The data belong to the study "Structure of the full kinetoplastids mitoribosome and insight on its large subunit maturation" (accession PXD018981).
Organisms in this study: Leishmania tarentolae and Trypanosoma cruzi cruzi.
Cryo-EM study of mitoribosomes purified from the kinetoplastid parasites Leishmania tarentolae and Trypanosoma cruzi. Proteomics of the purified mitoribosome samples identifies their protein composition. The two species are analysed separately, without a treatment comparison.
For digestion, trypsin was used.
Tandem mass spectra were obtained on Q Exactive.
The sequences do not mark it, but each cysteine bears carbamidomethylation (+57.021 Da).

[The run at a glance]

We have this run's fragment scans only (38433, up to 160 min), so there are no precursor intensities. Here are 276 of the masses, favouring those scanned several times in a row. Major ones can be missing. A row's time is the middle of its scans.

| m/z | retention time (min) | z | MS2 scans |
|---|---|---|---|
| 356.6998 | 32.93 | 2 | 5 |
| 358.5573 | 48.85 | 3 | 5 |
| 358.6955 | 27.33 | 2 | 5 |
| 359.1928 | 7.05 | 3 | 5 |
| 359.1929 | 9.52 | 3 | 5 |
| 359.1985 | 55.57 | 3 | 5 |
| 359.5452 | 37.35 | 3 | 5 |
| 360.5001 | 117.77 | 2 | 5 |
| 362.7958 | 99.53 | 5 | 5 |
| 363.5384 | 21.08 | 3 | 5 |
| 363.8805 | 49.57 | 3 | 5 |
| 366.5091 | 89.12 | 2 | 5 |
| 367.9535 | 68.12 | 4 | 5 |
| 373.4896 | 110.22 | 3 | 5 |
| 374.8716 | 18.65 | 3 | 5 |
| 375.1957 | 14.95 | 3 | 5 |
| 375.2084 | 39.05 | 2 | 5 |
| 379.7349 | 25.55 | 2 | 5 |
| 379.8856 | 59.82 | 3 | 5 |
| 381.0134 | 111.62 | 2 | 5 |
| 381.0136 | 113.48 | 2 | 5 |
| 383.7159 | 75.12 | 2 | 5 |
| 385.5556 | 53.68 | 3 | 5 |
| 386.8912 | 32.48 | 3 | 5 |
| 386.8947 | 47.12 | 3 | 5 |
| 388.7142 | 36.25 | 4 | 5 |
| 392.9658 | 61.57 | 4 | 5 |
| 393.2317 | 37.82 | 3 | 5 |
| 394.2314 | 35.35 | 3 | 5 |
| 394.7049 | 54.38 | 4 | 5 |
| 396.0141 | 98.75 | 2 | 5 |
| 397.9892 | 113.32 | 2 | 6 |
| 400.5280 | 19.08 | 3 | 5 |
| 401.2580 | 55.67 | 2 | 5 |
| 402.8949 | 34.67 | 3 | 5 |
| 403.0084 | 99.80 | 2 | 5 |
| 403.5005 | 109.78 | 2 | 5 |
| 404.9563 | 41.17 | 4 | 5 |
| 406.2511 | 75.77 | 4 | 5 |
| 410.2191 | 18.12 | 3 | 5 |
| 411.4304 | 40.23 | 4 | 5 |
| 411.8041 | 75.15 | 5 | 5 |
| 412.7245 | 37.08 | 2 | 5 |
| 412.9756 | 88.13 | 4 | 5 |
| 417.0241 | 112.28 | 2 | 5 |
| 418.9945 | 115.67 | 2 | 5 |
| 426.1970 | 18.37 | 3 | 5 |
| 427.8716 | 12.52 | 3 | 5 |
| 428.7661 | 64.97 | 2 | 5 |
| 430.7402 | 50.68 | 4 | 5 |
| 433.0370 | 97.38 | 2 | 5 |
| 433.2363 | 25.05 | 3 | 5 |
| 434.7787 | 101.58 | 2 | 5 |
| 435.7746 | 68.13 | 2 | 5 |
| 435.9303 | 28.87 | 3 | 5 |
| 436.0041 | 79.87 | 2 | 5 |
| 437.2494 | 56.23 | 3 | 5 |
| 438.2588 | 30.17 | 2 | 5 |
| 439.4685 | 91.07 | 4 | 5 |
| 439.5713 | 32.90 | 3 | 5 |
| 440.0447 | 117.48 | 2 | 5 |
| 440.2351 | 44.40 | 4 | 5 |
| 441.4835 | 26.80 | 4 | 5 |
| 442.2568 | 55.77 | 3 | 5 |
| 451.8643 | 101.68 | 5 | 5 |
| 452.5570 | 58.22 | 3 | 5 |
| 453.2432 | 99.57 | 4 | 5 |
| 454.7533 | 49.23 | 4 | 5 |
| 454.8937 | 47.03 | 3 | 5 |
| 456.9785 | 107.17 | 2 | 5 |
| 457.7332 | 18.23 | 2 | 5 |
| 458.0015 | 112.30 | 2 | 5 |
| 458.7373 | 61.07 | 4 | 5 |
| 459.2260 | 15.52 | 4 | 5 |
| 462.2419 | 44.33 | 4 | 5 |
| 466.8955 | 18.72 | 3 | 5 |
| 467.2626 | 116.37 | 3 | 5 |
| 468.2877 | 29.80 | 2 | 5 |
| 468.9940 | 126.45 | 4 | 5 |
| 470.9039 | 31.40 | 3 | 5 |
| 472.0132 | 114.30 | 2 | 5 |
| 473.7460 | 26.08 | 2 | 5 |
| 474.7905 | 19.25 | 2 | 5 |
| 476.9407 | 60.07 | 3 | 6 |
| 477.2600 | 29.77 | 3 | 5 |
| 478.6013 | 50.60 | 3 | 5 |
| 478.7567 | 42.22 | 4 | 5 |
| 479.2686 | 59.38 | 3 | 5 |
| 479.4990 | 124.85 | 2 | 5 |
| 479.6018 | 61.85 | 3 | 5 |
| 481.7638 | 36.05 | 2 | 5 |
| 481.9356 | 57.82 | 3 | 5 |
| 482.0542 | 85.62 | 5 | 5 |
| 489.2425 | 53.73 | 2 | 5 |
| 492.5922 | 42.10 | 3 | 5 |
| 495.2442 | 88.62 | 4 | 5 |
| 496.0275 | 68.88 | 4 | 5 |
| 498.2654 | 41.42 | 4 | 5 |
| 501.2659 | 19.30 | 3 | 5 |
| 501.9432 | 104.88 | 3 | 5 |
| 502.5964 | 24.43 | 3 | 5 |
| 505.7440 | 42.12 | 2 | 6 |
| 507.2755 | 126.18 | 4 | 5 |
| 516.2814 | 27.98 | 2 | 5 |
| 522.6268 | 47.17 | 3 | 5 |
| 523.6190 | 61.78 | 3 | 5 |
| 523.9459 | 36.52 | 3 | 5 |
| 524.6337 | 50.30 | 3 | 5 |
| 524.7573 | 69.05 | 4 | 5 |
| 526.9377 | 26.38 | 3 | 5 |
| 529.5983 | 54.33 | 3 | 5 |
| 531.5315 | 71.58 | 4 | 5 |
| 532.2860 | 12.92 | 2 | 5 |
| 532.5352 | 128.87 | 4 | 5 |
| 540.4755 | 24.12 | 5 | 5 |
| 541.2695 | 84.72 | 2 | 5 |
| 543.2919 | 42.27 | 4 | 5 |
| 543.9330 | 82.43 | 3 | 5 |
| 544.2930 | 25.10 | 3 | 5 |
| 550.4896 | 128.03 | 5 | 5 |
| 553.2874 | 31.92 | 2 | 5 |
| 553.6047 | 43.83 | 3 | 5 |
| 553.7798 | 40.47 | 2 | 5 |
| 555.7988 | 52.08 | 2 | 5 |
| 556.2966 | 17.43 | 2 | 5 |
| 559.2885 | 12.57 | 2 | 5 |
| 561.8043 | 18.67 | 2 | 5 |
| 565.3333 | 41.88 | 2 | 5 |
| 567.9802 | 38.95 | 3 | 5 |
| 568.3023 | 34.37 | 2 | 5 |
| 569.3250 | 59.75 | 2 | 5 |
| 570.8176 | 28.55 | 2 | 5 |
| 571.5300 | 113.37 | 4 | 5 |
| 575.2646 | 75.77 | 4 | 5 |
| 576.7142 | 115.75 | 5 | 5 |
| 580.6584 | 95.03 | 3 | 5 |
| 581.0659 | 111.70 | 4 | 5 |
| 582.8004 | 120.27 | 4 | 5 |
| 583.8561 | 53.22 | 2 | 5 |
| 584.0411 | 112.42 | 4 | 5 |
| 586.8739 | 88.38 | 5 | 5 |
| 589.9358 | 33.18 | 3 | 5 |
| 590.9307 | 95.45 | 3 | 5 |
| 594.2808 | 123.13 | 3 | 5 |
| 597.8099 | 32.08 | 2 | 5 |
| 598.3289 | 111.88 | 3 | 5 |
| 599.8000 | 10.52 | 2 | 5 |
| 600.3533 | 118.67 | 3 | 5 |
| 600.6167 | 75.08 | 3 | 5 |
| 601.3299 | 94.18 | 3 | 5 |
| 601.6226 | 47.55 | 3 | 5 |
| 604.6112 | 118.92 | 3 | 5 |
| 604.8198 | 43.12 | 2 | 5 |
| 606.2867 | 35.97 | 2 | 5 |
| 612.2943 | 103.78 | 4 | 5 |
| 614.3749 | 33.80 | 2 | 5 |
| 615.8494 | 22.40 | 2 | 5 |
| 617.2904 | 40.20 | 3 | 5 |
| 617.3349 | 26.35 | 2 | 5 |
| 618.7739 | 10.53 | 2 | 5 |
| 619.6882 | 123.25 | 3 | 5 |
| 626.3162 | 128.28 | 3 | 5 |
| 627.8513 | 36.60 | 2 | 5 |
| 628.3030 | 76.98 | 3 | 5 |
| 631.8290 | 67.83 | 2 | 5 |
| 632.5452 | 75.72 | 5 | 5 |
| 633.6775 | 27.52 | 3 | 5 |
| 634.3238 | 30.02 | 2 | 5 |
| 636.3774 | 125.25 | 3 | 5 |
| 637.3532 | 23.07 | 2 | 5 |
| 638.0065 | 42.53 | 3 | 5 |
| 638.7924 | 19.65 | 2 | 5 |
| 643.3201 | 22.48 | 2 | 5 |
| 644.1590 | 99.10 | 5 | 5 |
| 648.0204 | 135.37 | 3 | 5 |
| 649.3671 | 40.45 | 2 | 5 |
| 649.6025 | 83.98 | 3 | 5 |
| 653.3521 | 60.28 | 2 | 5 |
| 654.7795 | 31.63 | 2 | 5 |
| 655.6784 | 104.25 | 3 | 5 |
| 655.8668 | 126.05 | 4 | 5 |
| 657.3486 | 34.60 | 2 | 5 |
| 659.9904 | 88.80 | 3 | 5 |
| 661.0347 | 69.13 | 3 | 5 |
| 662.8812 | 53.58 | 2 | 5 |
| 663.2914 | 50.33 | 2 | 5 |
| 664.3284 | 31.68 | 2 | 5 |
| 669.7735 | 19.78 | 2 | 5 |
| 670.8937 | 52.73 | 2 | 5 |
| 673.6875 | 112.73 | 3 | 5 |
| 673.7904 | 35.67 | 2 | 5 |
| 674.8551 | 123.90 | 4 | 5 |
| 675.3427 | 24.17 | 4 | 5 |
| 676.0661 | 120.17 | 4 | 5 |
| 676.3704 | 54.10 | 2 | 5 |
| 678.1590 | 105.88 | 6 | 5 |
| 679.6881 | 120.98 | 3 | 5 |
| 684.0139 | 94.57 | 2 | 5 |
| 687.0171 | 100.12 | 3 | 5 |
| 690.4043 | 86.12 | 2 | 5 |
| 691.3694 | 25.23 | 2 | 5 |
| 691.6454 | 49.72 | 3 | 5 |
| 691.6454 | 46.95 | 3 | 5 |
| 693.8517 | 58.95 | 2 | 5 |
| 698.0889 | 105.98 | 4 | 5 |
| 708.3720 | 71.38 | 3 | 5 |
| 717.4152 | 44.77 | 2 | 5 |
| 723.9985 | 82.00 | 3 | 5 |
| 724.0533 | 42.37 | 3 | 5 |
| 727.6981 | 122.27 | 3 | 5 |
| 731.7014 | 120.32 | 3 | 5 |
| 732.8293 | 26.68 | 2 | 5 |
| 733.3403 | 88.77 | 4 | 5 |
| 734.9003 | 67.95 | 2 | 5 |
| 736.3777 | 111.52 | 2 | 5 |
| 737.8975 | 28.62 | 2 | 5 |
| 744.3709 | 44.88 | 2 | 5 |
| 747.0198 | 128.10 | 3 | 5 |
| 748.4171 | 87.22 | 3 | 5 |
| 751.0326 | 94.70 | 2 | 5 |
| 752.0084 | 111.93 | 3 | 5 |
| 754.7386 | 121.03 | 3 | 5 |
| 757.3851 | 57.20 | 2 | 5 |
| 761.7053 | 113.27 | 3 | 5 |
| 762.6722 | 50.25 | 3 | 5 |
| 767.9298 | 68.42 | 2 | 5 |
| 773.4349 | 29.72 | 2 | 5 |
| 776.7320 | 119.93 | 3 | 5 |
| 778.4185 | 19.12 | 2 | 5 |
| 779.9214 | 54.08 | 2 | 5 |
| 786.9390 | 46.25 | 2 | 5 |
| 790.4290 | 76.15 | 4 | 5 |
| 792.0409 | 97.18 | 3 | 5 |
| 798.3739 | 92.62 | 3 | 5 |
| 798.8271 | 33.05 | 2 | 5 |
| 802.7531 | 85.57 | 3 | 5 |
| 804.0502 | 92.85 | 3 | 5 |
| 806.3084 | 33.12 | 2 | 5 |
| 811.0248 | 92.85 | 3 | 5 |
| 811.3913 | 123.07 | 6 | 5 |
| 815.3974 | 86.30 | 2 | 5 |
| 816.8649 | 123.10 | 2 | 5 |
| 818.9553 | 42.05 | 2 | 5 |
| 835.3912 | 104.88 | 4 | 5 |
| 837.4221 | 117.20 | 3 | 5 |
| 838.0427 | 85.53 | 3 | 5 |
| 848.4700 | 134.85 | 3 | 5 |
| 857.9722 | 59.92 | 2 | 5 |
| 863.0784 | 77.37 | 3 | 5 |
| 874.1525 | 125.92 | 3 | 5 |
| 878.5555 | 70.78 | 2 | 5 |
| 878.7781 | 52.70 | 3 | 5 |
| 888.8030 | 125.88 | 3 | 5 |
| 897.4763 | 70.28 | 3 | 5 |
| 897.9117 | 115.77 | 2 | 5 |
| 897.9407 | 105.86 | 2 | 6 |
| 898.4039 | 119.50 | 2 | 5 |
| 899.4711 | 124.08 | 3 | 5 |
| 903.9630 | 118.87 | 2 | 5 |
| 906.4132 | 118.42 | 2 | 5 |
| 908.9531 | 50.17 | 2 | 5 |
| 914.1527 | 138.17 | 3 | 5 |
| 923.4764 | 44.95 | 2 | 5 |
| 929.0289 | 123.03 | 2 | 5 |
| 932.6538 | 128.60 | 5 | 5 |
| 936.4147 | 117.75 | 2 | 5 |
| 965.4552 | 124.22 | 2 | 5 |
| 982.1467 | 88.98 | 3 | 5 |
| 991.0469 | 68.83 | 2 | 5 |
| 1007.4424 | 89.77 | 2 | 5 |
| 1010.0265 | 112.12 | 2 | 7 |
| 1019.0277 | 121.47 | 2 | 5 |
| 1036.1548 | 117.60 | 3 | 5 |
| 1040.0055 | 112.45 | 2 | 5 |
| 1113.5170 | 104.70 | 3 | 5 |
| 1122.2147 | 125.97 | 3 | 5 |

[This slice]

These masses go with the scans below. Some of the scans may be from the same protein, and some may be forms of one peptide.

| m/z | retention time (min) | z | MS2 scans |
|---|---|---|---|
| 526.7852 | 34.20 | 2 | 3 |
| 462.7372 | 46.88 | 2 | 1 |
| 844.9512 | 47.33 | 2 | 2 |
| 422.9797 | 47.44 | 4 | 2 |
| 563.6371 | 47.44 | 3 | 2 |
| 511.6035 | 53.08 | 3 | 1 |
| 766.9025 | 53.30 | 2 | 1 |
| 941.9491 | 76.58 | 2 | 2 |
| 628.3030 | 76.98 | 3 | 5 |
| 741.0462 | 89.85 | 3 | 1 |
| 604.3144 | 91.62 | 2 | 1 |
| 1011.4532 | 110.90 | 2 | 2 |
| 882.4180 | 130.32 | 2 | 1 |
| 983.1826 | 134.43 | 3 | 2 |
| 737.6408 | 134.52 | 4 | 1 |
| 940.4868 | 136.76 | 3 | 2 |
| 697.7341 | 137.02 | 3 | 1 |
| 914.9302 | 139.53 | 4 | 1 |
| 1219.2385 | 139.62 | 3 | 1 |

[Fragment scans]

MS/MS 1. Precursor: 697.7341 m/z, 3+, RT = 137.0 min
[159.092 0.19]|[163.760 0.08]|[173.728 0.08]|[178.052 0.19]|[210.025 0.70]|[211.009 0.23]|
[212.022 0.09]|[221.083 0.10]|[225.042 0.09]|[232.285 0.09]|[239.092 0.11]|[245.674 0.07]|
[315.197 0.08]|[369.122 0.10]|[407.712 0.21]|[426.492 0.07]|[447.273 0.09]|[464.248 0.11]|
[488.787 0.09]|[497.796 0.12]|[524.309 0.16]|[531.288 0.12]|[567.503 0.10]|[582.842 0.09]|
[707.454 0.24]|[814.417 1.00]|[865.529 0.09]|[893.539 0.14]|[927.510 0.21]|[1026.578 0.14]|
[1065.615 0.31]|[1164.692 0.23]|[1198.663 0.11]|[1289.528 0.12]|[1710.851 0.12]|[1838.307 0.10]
Top hit: RVPLQLWTAVLPWEVQR
Match confidence: 90%
Other contenders: nothing close
Source protein: Uncharacterized protein (ECC02_001558, A0A7J6YGG4, Trypanosoma cruzi)
Peak annotations: 159.092 (imm W), 407.712 (y6 2+), 447.273 (b7 2+), 464.248 (y7 2+), 488.787 (b8-H2O 2+), 497.796 (b8 2+), 524.309 (b9-H2O 2+), 531.288 (y4), 582.842 (b10 2+), 707.454 (b6), 814.417 (y6), 893.539 (b7), 927.510 (y7), 1026.578 (y8), 1065.615 (b9), 1164.692 (b10), 1198.663 (y10)

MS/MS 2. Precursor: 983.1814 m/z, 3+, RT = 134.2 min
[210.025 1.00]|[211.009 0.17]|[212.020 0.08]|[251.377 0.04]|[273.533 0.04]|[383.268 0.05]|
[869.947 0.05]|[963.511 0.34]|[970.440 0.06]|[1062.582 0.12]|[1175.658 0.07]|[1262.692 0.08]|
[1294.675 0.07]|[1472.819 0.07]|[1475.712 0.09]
Top hit: KLYTSDFDKTEFPLSIVPSDSVLFAK
Match confidence: 60%
Other contenders: nothing close
Source protein: Uncharacterized protein (ECC02_000424, A0A7J6YHR1, Trypanosoma cruzi), if the peptide is right
Peak annotations: 963.511 (y9), 970.440 (b8), 1062.582 (y10), 1175.658 (y11), 1262.692 (y12), 1472.819 (y14), 1475.712 (b12)

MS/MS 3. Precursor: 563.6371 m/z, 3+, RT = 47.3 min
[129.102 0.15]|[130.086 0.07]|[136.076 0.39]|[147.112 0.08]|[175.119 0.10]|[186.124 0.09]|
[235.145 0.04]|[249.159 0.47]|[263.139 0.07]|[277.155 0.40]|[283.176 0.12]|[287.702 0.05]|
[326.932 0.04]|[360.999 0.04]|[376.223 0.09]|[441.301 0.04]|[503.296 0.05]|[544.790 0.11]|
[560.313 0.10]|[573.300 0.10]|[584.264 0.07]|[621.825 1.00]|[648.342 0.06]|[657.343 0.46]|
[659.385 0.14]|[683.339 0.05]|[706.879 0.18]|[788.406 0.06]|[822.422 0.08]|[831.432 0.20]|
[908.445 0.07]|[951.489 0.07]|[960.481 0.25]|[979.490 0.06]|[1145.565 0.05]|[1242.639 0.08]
Top hit: IYVAPGKEGDVGEAKR
Match confidence: 99%
Other contenders: nothing close
Source protein: Uncharacterized protein (ECC02_000424, A0A7J6YHR1, Trypanosoma cruzi)
Peak annotations: 136.076 (imm Y), 175.119 (y1), 186.124 (internal-GK), 235.145 (internal-YV-CO), 249.159 (a2), 263.139 (internal-YV), 277.155 (b2), 283.176 (internal-PGK), 376.223 (b3), 503.296 (y4), 544.790 (y10 2+), 560.313 (y5), 573.300 (y11 2+), 584.264 (internal-PGKEGD), 621.825 (y12 2+), 648.342 (y13-H2O 2+), 657.343 (y13 2+), 659.385 (y6), 706.879 (y14 2+), 788.406 (y15 2+), 831.432 (y8), 960.481 (y9), 1242.639 (y12)

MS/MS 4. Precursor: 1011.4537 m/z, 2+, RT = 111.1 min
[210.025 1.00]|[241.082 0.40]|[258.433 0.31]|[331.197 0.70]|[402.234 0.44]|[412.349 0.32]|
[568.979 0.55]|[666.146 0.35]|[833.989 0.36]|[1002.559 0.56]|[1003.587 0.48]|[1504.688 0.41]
Top hit: EMQEEEEDPFGVVTAPSK
Match confidence: 60%
Other contenders: nothing close
Source protein: Uncharacterized protein (ECC02_001558, A0A7J6YGG4, Trypanosoma cruzi), if the peptide is right
Peak annotations: 331.197 (y3), 402.234 (y4), 1002.559 (y10), 1504.688 (y14)

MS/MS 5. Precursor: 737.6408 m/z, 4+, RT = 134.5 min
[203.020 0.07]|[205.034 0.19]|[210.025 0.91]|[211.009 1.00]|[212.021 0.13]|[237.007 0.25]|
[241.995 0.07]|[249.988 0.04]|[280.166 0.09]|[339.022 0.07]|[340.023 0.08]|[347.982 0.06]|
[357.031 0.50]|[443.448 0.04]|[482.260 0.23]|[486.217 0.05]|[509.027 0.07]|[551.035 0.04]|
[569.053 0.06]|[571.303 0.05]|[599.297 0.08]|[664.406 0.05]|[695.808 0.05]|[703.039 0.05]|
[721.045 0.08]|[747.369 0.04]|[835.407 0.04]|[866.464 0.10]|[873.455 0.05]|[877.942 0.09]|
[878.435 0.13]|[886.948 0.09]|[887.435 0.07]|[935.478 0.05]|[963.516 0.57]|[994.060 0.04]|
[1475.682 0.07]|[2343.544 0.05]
Top hit: KLYTSDFDKTEFPLSIVPSDSVLFAK
Match confidence: 60%
Other contenders: nothing close
Source protein: Uncharacterized protein (ECC02_000424, A0A7J6YHR1, Trypanosoma cruzi), if the peptide is right
Peak annotations: 482.260 (y9 2+), 486.217 (internal-PSDSV), 664.406 (y6), 866.464 (y8), 877.942 (b15-H2O 2+), 878.435 (b15-NH3 2+), 886.948 (b15 2+), 963.516 (y9)

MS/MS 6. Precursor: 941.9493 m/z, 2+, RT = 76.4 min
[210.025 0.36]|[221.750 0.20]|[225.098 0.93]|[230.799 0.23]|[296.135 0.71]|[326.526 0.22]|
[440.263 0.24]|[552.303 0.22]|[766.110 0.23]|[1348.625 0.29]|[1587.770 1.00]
Top hit: SHAPAADEADYTTIPAPR
Match confidence: 60%
Other contenders: nothing close
Source protein: Uncharacterized protein (ECC02_000424, A0A7J6YHR1, Trypanosoma cruzi), if the peptide is right
Peak annotations: 225.098 (b2), 296.135 (b3), 440.263 (y4), 1348.625 (y12), 1587.770 (y15)

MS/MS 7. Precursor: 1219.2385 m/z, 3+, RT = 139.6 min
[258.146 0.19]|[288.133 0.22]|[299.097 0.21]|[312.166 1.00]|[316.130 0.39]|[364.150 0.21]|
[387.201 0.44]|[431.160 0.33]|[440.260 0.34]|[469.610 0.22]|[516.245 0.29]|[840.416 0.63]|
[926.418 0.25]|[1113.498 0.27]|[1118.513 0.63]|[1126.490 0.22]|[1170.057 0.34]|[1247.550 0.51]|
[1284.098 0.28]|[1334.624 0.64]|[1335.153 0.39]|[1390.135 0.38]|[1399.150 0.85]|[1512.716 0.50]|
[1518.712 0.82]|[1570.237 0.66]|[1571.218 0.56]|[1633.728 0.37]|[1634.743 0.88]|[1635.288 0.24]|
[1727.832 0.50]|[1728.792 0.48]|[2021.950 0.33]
Top hit: TVWEDNIETEVLCRYLDSLAEYDAEEAKHGV with an M+1 precursor
Match confidence: 98%
Other contenders: nothing close
Source protein: Uncharacterized protein (ECC02_000424, A0A7J6YHR1, Trypanosoma cruzi)
Peak annotations: 288.133 (internal-WE-CO), 312.166 (y3), 316.130 (internal-WE), 364.150 (internal-AEY), 387.201 (b3), 440.260 (y4), 516.245 (b4), 840.416 (y8), 1113.498 (y19 2+), 1118.513 (y10), 1170.057 (y20 2+), 1247.550 (y11), 1284.098 (y22 2+), 1334.624 (y23 2+), 1390.135 (y24-H2O 2+), 1399.150 (y24 2+), 1512.716 (y26 2+), 1518.712 (y14), 1570.237 (y27 2+), 1633.728 (y15), 1634.743 (y28 2+), 1728.792 (b14-NH3), 2021.950 (b16)

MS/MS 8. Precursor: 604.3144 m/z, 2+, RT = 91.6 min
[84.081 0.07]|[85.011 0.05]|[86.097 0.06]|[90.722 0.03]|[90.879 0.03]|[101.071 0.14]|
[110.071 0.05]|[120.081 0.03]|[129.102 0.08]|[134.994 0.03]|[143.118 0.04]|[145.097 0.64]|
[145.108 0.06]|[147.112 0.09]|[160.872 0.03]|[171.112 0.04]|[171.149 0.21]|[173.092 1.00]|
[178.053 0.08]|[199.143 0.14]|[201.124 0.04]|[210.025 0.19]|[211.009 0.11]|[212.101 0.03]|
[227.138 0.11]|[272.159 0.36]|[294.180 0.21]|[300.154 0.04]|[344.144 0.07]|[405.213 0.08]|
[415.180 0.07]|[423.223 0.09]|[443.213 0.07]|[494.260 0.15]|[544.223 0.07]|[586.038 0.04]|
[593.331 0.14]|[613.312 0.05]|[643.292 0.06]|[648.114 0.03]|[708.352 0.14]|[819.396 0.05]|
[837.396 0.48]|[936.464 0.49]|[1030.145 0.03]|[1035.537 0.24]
Top hit: TAVVEDVAEFK
Match confidence: 99%
Other contenders: nothing close
Source protein: Uncharacterized protein (ECC02_000424, A0A7J6YHR1, Trypanosoma cruzi)
Peak annotations: 84.081 (imm K-NH3), 120.081 (imm F), 129.102 (y1-H2O), 143.118 (internal-AV-CO), 145.097 (a2), 147.112 (y1), 171.112 (internal-AV), 171.149 (internal-VV-CO), 173.092 (b2), 199.143 (internal-VV), 272.159 (b3), 294.180 (y2), 300.154 (internal-VAE), 344.144 (internal-VED), 405.213 (y3-H2O), 415.180 (internal-EDVA), 423.223 (y3), 443.213 (internal-VVED), 494.260 (y4), 593.331 (y5), 708.352 (y6), 837.396 (y7), 936.464 (y8), 1035.537 (y9)

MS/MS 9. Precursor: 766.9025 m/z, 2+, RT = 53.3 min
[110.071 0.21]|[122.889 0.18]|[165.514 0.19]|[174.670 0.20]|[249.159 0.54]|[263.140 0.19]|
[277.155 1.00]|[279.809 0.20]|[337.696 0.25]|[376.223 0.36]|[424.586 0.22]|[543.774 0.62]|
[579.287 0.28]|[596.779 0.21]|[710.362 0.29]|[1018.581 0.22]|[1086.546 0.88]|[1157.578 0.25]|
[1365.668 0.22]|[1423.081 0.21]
Compared with scan 3, this peptide measures about 156.10 Da lighter. Shared peaks include scan 3's b2 and b3. Shifted by that mass, divided by the ion's charge: that scan's y12 to 1086.546 (y11 here), y12 2+ to 543.774 (y11 2+ here), y15 2+ to 710.362 (y14 2+ here).
Top hit: IYVAPGKEGDVGEAK
Match confidence: 90%
Other contenders: nothing close
Source protein: Uncharacterized protein (ECC02_000424, A0A7J6YHR1, Trypanosoma cruzi)
Peak annotations: 249.159 (a2), 263.140 (internal-YV), 277.155 (b2), 376.223 (b3), 543.774 (y11 2+), 710.362 (y14 2+), 1086.546 (y11), 1157.578 (y12)

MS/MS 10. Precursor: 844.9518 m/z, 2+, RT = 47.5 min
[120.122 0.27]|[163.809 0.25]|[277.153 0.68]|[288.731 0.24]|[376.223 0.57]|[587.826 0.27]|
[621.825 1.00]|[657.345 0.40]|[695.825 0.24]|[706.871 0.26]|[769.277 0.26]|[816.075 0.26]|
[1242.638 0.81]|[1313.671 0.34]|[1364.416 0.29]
Same neutral mass as scan 3, at another charge and at about the same time. Recurring here: that scan's b2, b3, y12, y12 2+, y13 2+ and y14 2+.
Top hit: IYVAPGKEGDVGEAKR
Match confidence: 60%
Other contenders: nothing close
Source protein: Uncharacterized protein (ECC02_000424, A0A7J6YHR1, Trypanosoma cruzi), if the peptide is right
Peak annotations: 277.153 (b2), 376.223 (b3), 621.825 (y12 2+), 657.345 (y13 2+), 706.871 (y14 2+), 1242.638 (y12), 1313.671 (y13)

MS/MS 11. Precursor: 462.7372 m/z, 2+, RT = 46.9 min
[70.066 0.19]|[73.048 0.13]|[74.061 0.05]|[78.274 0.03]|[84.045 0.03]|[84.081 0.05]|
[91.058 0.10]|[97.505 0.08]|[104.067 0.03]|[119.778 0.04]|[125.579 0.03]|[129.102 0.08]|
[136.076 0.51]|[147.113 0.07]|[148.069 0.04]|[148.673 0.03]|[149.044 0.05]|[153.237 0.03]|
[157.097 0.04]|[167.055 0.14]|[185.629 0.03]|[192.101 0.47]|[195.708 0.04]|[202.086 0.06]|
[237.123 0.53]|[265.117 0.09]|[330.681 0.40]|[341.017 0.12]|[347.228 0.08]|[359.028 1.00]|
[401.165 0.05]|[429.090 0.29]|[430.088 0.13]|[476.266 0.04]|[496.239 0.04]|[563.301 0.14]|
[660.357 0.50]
Top hit: YTPSESLK
Match confidence: 99%
Other contenders: nothing close
Source protein: Uncharacterized protein (ECC02_000424, A0A7J6YHR1, Trypanosoma cruzi)
Peak annotations: 70.066 (imm P), 74.061 (imm T), 84.045 (imm E-H2O), 84.081 (imm K-NH3), 129.102 (y1-H2O), 136.076 (imm Y), 147.113 (y1), 237.123 (a2), 265.117 (b2), 330.681 (y6 2+), 347.228 (y3), 401.165 (internal-PSES), 476.266 (y4), 563.301 (y5), 660.357 (y6)

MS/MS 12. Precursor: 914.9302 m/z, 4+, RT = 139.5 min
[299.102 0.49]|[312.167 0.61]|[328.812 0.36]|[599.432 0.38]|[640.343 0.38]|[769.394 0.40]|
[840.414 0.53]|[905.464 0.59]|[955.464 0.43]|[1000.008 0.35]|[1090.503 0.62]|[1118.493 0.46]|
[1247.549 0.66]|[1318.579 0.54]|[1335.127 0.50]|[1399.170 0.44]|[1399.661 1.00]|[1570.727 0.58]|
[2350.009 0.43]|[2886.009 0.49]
Top hit: TVWEDNIETEVLCRYLDSLAEYDAEEAKHGV with an M+2 precursor
Match confidence: 85%
Other contenders: nothing close
Source protein: Uncharacterized protein (ECC02_000424, A0A7J6YHR1, Trypanosoma cruzi)
Peak annotations: 312.167 (y3), 640.343 (y6), 769.394 (y7), 840.414 (y8), 955.464 (y9), 1118.493 (y10), 1247.549 (y11), 1318.579 (y12), 1399.170 (y24 2+), 1399.661 (y24 2+ isotope)

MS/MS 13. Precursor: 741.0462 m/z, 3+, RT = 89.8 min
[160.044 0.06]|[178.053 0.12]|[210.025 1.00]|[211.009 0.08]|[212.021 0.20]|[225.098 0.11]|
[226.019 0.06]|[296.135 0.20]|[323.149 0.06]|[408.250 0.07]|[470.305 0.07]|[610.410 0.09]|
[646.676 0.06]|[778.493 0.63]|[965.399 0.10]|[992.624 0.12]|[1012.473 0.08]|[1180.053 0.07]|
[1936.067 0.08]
Top hit: SHAPAADEADYTTIPAPRLPK
Match confidence: 90%
Other contenders: nothing close
Source protein: Uncharacterized protein (ECC02_000424, A0A7J6YHR1, Trypanosoma cruzi)
Peak annotations: 225.098 (b2), 296.135 (b3), 610.410 (y5), 778.493 (y7), 965.399 (b10), 992.624 (y9)

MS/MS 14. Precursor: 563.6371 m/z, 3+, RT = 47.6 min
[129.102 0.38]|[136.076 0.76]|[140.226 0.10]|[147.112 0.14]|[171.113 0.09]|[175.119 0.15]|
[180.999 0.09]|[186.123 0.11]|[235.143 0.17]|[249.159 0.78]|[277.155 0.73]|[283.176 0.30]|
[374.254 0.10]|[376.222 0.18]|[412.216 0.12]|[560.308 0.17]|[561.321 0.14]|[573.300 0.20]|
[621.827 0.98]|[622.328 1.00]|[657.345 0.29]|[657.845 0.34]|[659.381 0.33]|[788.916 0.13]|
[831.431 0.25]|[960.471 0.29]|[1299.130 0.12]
The same precursor as scan 3 and at about the same time. Recurring here: that scan's y1, y5, y6, y8, y9, y11 2+, y12 2+ and y13 2+.
Top hit: IYVAPGKEGDVGEAKR
Match confidence: 99%
Other contenders: nothing close
Source protein: Uncharacterized protein (ECC02_000424, A0A7J6YHR1, Trypanosoma cruzi)
Peak annotations: 136.076 (imm Y), 171.113 (internal-VA), 175.119 (y1), 186.123 (internal-GK), 249.159 (a2), 277.155 (b2), 283.176 (internal-PGK), 374.254 (y3), 376.222 (b3), 412.216 (internal-PGKE), 560.308 (y5), 573.300 (y11 2+), 621.827 (y12 2+), 622.328 (y12 2+ isotope), 657.345 (y13 2+), 657.845 (y13 2+ isotope), 659.381 (y6), 831.431 (y8), 960.471 (y9)

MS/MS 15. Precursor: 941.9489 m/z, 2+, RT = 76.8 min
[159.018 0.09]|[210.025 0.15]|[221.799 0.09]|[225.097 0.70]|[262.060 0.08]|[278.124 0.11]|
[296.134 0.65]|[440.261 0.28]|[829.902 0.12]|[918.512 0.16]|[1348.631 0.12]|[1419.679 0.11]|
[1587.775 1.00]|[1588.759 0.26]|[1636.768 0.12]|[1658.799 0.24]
Relative to scan 13, this peptide measures about 338.23 Da lighter. Shared peaks include that scan's b2 and b3. Moved by the same mass: scan 13's y7 to 440.261 (y4 here).
Top hit: SHAPAADEADYTTIPAPR
Match confidence: 90%
Other contenders: nothing close
Source protein: Uncharacterized protein (ECC02_000424, A0A7J6YHR1, Trypanosoma cruzi)
Peak annotations: 225.097 (b2), 278.124 (b3-H2O), 296.134 (b3), 440.261 (y4), 829.902 (y16 2+), 918.512 (y8), 1348.631 (y12), 1419.679 (y13), 1587.775 (y15), 1658.799 (y16)

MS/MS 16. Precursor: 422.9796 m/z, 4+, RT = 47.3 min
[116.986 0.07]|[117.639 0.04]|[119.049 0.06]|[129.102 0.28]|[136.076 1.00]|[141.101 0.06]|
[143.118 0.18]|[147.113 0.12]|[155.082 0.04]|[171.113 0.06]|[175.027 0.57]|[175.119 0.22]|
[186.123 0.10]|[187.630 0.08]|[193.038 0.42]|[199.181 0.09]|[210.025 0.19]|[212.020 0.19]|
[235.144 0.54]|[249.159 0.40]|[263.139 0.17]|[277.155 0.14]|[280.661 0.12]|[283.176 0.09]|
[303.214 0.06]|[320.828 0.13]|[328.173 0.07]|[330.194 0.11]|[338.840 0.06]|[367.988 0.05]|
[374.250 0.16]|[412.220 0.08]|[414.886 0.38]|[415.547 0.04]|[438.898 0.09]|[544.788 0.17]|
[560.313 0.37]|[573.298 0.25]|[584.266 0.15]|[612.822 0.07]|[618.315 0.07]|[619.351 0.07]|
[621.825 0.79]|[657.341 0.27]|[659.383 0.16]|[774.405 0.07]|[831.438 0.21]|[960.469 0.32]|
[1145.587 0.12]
Same neutral mass as scan 3, at another charge and at about the same time. Shared peaks include scan 3's y5, y6, y8, y9, y10 2+, y11 2+, y12 2+ and y13 2+.
Top hit: IYVAPGKEGDVGEAKR
Match confidence: 99%
Other contenders: nothing close
Source protein: Uncharacterized protein (ECC02_000424, A0A7J6YHR1, Trypanosoma cruzi)
Peak annotations: 136.076 (imm Y), 143.118 (internal-VA-CO), 155.082 (internal-PG), 171.113 (internal-VA), 175.119 (y1), 186.123 (internal-GK), 187.630 (y3 2+), 235.144 (internal-YV-CO), 249.159 (a2), 263.139 (internal-YV), 277.155 (b2), 280.661 (y5 2+), 283.176 (internal-PGK), 303.214 (y2), 320.828 (y9 3+), 330.194 (y6 2+), 374.250 (y3), 412.220 (internal-PGKE), 414.886 (y12 3+), 544.788 (y10 2+), 560.313 (y5), 573.298 (y11 2+), 584.266 (internal-PGKEGD), 612.822 (y12-H2O 2+), 621.825 (y12 2+), 657.341 (y13 2+), 659.383 (y6), 774.405 (y7), 831.438 (y8), 960.469 (y9), 1145.587 (y11)

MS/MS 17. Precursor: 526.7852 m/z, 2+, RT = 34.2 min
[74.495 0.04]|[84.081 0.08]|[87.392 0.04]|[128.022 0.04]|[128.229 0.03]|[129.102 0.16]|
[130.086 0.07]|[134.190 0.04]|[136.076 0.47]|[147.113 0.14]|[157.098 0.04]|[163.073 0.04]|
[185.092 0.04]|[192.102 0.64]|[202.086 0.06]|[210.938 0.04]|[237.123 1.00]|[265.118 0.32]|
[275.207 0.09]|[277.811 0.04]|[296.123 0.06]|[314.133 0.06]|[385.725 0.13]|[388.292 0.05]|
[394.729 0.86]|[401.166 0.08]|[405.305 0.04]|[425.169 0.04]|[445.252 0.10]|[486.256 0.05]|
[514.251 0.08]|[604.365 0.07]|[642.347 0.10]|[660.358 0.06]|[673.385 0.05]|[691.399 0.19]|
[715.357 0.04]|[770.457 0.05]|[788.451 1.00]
Compared with scan 11, the neutral mass is about 128.10 Da heavier. The peaks in common include that scan's b2 and y1. Moved by the same mass, divided by the ion's charge: that scan's y4 to 604.365 (y5 here), y5 to 691.399 (y6 here), y6 to 788.451 (y7 here), y6 2+ to 394.729 (y7 2+ here).
Top hit: YTPSESLKK
Match confidence: 99%
Other contenders: nothing close
Source protein: Uncharacterized protein (ECC02_000424, A0A7J6YHR1, Trypanosoma cruzi)
Peak annotations: 84.081 (imm K-NH3), 129.102 (y1-H2O), 130.086 (y1-NH3), 136.076 (imm Y), 147.113 (y1), 157.098 (internal-PS-CO), 185.092 (internal-PS), 237.123 (a2), 265.118 (b2), 275.207 (y2), 296.123 (internal-PSE-H2O), 314.133 (internal-PSE), 385.725 (y7-H2O 2+), 388.292 (y3), 394.729 (y7 2+), 401.166 (internal-PSES), 445.252 (y8 2+), 514.251 (internal-PSESL), 604.365 (y5), 642.347 (internal-PSESLK), 673.385 (y6-H2O), 691.399 (y6), 788.451 (y7)

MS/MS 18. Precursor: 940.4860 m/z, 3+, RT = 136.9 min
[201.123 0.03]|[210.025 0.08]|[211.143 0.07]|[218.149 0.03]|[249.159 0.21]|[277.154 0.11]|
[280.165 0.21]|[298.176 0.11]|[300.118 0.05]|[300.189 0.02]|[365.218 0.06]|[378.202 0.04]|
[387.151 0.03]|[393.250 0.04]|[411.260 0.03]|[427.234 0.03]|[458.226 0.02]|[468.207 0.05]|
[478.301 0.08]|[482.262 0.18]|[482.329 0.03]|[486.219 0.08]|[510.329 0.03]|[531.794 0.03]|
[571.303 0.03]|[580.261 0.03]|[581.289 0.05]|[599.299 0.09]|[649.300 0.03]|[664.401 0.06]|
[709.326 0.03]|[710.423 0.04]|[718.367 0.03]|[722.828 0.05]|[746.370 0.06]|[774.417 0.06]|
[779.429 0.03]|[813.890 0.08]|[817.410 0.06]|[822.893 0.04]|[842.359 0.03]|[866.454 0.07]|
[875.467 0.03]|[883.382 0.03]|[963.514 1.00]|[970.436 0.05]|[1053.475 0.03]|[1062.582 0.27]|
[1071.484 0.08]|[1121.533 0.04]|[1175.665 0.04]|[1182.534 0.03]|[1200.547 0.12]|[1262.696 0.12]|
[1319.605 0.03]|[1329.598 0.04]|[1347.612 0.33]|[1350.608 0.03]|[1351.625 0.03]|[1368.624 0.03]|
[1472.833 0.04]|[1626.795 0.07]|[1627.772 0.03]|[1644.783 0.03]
Top hit: LYTSDFDKTEFPLSIVPSDSVLFAK
Match confidence: 99%
Other contenders: nothing close
Source protein: Uncharacterized protein (ECC02_000424, A0A7J6YHR1, Trypanosoma cruzi)
Peak annotations: 201.123 (y2-NH3), 211.143 (internal-PL), 218.149 (y2), 249.159 (a2), 277.154 (b2), 280.165 (internal-PLS-H2O), 298.176 (internal-PLS), 300.118 (internal-PSD), 300.189 (internal-SIV), 365.218 (y3), 378.202 (b3), 387.151 (internal-PSDS), 411.260 (internal-PLSI), 478.301 (y4), 482.262 (y9 2+), 486.219 (internal-PSDSV), 510.329 (internal-PLSIV), 531.794 (y10 2+), 580.261 (b5), 599.299 (internal-PSDSVL), 664.401 (y6), 722.828 (b12 2+), 779.429 (y7), 813.890 (b14-H2O 2+), 822.893 (b14 2+), 842.359 (b7), 866.454 (y8), 963.514 (y9), 1062.582 (y10), 1175.665 (y11), 1182.534 (b10-H2O), 1200.547 (b10), 1262.696 (y12), 1319.605 (a11), 1329.598 (b11-H2O), 1347.612 (b11), 1472.833 (y14), 1644.783 (b14)

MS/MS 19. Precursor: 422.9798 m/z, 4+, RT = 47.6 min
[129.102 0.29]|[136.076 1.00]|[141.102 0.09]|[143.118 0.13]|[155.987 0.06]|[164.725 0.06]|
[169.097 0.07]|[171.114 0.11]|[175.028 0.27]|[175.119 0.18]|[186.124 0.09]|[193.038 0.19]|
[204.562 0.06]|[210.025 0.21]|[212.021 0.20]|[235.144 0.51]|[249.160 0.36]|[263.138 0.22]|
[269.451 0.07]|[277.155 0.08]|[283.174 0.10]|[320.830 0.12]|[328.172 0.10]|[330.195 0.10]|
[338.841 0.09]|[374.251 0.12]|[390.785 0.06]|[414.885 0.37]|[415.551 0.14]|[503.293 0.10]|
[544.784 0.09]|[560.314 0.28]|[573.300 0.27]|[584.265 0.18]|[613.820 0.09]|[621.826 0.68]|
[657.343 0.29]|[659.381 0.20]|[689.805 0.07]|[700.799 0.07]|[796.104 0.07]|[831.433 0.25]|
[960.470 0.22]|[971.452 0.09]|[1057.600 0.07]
Same neutral mass as scan 3, at another charge and at about the same time. The peaks in common include scan 3's y5, y6, y8, y9, y10 2+, y11 2+, y12 2+ and y13 2+.
Top hit: IYVAPGKEGDVGEAKR
Match confidence: 99%
Other contenders: nothing close
Source protein: Uncharacterized protein (ECC02_000424, A0A7J6YHR1, Trypanosoma cruzi)
Peak annotations: 136.076 (imm Y), 141.102 (internal-AP-CO), 143.118 (internal-VA-CO), 169.097 (internal-AP), 171.114 (internal-VA), 175.119 (y1), 186.124 (internal-GK), 235.144 (internal-YV-CO), 249.160 (a2), 263.138 (internal-YV), 277.155 (b2), 283.174 (internal-PGK), 320.830 (y9 3+), 330.195 (y6 2+), 374.251 (y3), 414.885 (y12 3+), 503.293 (y4), 544.784 (y10 2+), 560.314 (y5), 573.300 (y11 2+), 584.265 (internal-PGKEGD), 621.826 (y12 2+), 657.343 (y13 2+), 659.381 (y6), 831.433 (y8), 960.470 (y9)

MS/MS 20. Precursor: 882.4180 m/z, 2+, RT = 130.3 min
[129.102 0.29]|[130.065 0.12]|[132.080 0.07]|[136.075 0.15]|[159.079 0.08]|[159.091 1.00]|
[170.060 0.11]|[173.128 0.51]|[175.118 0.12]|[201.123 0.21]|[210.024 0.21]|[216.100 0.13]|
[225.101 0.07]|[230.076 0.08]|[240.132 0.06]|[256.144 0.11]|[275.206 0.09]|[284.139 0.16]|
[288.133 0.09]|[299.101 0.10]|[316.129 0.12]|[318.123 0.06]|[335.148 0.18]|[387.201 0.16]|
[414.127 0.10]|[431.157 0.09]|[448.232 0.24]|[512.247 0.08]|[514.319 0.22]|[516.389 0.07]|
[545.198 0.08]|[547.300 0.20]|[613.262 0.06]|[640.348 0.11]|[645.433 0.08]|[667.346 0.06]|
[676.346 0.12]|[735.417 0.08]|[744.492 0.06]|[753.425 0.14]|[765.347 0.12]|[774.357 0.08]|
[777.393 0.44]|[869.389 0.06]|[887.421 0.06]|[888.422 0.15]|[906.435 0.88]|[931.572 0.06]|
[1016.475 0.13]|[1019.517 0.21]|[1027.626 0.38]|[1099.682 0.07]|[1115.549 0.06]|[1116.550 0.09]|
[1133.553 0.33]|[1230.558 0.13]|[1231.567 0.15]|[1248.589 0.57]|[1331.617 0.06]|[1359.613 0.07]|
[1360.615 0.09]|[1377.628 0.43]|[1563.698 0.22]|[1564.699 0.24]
Top hit: TVWEDNIETEVLCR
Match confidence: 99%
Other contenders: nothing close
Source protein: Uncharacterized protein (ECC02_000424, A0A7J6YHR1, Trypanosoma cruzi)
Peak annotations: 159.091 (imm W), 173.128 (a2), 175.118 (y1), 201.123 (b2), 230.076 (internal-DN), 288.133 (internal-WE-CO), 316.129 (internal-WE), 318.123 (y2-NH3), 335.148 (y2), 387.201 (b3), 431.157 (internal-WED), 448.232 (y3), 545.198 (internal-WEDN), 547.300 (y4), 613.262 (b5-H2O), 676.346 (y5), 777.393 (y6), 888.422 (y7-H2O), 906.435 (y7), 1019.517 (y8), 1115.549 (y9-H2O), 1133.553 (y9), 1230.558 (y10-H2O), 1231.567 (y10-NH3), 1248.589 (y10), 1359.613 (y11-H2O), 1360.615 (y11-NH3), 1377.628 (y11), 1563.698 (y12), 1564.699 (y12 isotope)

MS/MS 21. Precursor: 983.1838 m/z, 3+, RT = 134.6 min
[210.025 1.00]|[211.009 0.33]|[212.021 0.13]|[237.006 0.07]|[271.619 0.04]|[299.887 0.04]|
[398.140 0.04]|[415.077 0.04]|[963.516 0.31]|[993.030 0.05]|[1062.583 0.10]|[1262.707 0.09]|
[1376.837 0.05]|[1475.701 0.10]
Against scan 18, the neutral mass is about 128.09 Da heavier. The peaks in common include that scan's y9, y10 and y12. Moved by the same mass: that scan's b11 to 1475.701 (b12 here).
Top hit: KLYTSDFDKTEFPLSIVPSDSVLFAK
Match confidence: 60%
Other contenders: nothing close
Source protein: Uncharacterized protein (ECC02_000424, A0A7J6YHR1, Trypanosoma cruzi), if the peptide is right
Peak annotations: 963.516 (y9), 993.030 (b17 2+), 1062.583 (y10), 1262.707 (y12), 1475.701 (b12)

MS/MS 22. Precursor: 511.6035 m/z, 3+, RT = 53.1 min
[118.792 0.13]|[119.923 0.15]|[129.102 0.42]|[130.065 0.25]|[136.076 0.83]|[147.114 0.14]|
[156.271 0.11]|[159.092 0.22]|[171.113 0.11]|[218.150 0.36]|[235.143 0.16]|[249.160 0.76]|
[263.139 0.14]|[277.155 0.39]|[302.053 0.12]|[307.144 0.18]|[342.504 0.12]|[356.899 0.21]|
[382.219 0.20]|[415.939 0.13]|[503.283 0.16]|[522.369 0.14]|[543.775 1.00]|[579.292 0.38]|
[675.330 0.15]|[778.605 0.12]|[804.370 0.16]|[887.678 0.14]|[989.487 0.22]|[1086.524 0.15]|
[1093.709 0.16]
Same neutral mass as scan 9, in a different charge state and at about the same time. Recurring here: scan 9's b2, y11 and y11 2+.
Top hit: IYVAPGKEGDVGEAK
Match confidence: 99%
Other contenders: nothing close
Source protein: Uncharacterized protein (ECC02_000424, A0A7J6YHR1, Trypanosoma cruzi)
Peak annotations: 129.102 (y1-H2O), 136.076 (imm Y), 147.114 (y1), 171.113 (internal-VA), 218.150 (y2), 235.143 (internal-YV-CO), 249.160 (a2), 263.139 (internal-YV), 277.155 (b2), 503.283 (y5), 543.775 (y11 2+), 579.292 (y12 2+), 675.330 (y7), 804.370 (y8), 989.487 (y10), 1086.524 (y11)

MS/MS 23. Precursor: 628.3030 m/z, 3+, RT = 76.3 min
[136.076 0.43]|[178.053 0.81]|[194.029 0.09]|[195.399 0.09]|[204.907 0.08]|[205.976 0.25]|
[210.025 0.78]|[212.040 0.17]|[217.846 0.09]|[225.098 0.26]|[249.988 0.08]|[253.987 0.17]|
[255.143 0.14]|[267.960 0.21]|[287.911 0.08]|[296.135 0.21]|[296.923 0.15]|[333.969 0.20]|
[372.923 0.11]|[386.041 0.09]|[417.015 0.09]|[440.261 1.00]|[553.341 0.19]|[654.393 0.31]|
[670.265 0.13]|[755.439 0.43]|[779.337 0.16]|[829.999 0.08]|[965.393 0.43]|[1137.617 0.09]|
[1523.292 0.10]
Same neutral mass as scan 15, at another charge and at about the same time. The peaks in common include that scan's b2, b3 and y4.
Top hit: SHAPAADEADYTTIPAPR
Match confidence: 90%
Other contenders: nothing close
Source protein: Uncharacterized protein (ECC02_000424, A0A7J6YHR1, Trypanosoma cruzi)
Peak annotations: 136.076 (imm Y), 225.098 (b2), 255.143 (y2-NH3), 296.135 (b3), 440.261 (y4), 553.341 (y5), 654.393 (y6), 755.439 (y7), 779.337 (b8), 965.393 (b10)

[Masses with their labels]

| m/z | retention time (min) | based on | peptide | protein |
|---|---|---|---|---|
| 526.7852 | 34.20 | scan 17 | YTPSESLKK | Uncharacterized protein (A0A7J6YHR1) |
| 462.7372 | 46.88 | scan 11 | YTPSESLK | Uncharacterized protein (A0A7J6YHR1) |
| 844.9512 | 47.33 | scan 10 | IYVAPGKEGDVGEAKR (uncertain) | Uncharacterized protein (A0A7J6YHR1), if the peptide is right |
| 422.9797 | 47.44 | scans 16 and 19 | IYVAPGKEGDVGEAKR | Uncharacterized protein (A0A7J6YHR1) |
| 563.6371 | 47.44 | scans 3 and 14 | IYVAPGKEGDVGEAKR | Uncharacterized protein (A0A7J6YHR1) |
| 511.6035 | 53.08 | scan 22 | IYVAPGKEGDVGEAK | Uncharacterized protein (A0A7J6YHR1) |
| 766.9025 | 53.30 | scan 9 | IYVAPGKEGDVGEAK | Uncharacterized protein (A0A7J6YHR1) |
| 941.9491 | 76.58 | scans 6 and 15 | SHAPAADEADYTTIPAPR | Uncharacterized protein (A0A7J6YHR1) |
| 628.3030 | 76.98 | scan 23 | SHAPAADEADYTTIPAPR | Uncharacterized protein (A0A7J6YHR1) |
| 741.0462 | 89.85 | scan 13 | SHAPAADEADYTTIPAPRLPK | Uncharacterized protein (A0A7J6YHR1) |
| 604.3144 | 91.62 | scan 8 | TAVVEDVAEFK | Uncharacterized protein (A0A7J6YHR1) |
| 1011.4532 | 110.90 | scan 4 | EMQEEEEDPFGVVTAPSK (uncertain) | Uncharacterized protein (A0A7J6YGG4), if the peptide is right |
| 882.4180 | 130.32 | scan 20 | TVWEDNIETEVLCR | Uncharacterized protein (A0A7J6YHR1) |
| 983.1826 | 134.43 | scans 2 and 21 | KLYTSDFDKTEFPLSIVPSDSVLFAK (uncertain) | Uncharacterized protein (A0A7J6YHR1), if the peptide is right |
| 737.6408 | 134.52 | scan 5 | KLYTSDFDKTEFPLSIVPSDSVLFAK (uncertain) | Uncharacterized protein (A0A7J6YHR1), if the peptide is right |
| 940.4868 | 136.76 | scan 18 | LYTSDFDKTEFPLSIVPSDSVLFAK | Uncharacterized protein (A0A7J6YHR1) |
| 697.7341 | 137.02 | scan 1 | RVPLQLWTAVLPWEVQR | Uncharacterized protein (A0A7J6YGG4) |
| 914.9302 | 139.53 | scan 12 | TVWEDNIETEVLCRYLDSLAEYDAEEAKHGV with an M+2 precursor | Uncharacterized protein (A0A7J6YHR1) |
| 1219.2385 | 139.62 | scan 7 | TVWEDNIETEVLCRYLDSLAEYDAEEAKHGV with an M+1 precursor | Uncharacterized protein (A0A7J6YHR1) |

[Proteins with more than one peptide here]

- Scans 3, 7, 8, 9, 11, 12, 13, 14, 15, 16, 17, 18, 19, 20, 22 and 23: 10 peptides of Uncharacterized protein (ECC02_000424, A0A7J6YHR1, Trypanosoma cruzi). These scans cover residues 45-78, 114-124, 168-183 and 231-282 of its 282 residues. Scans 2, 5, 6, 10 and 21 may belong here too.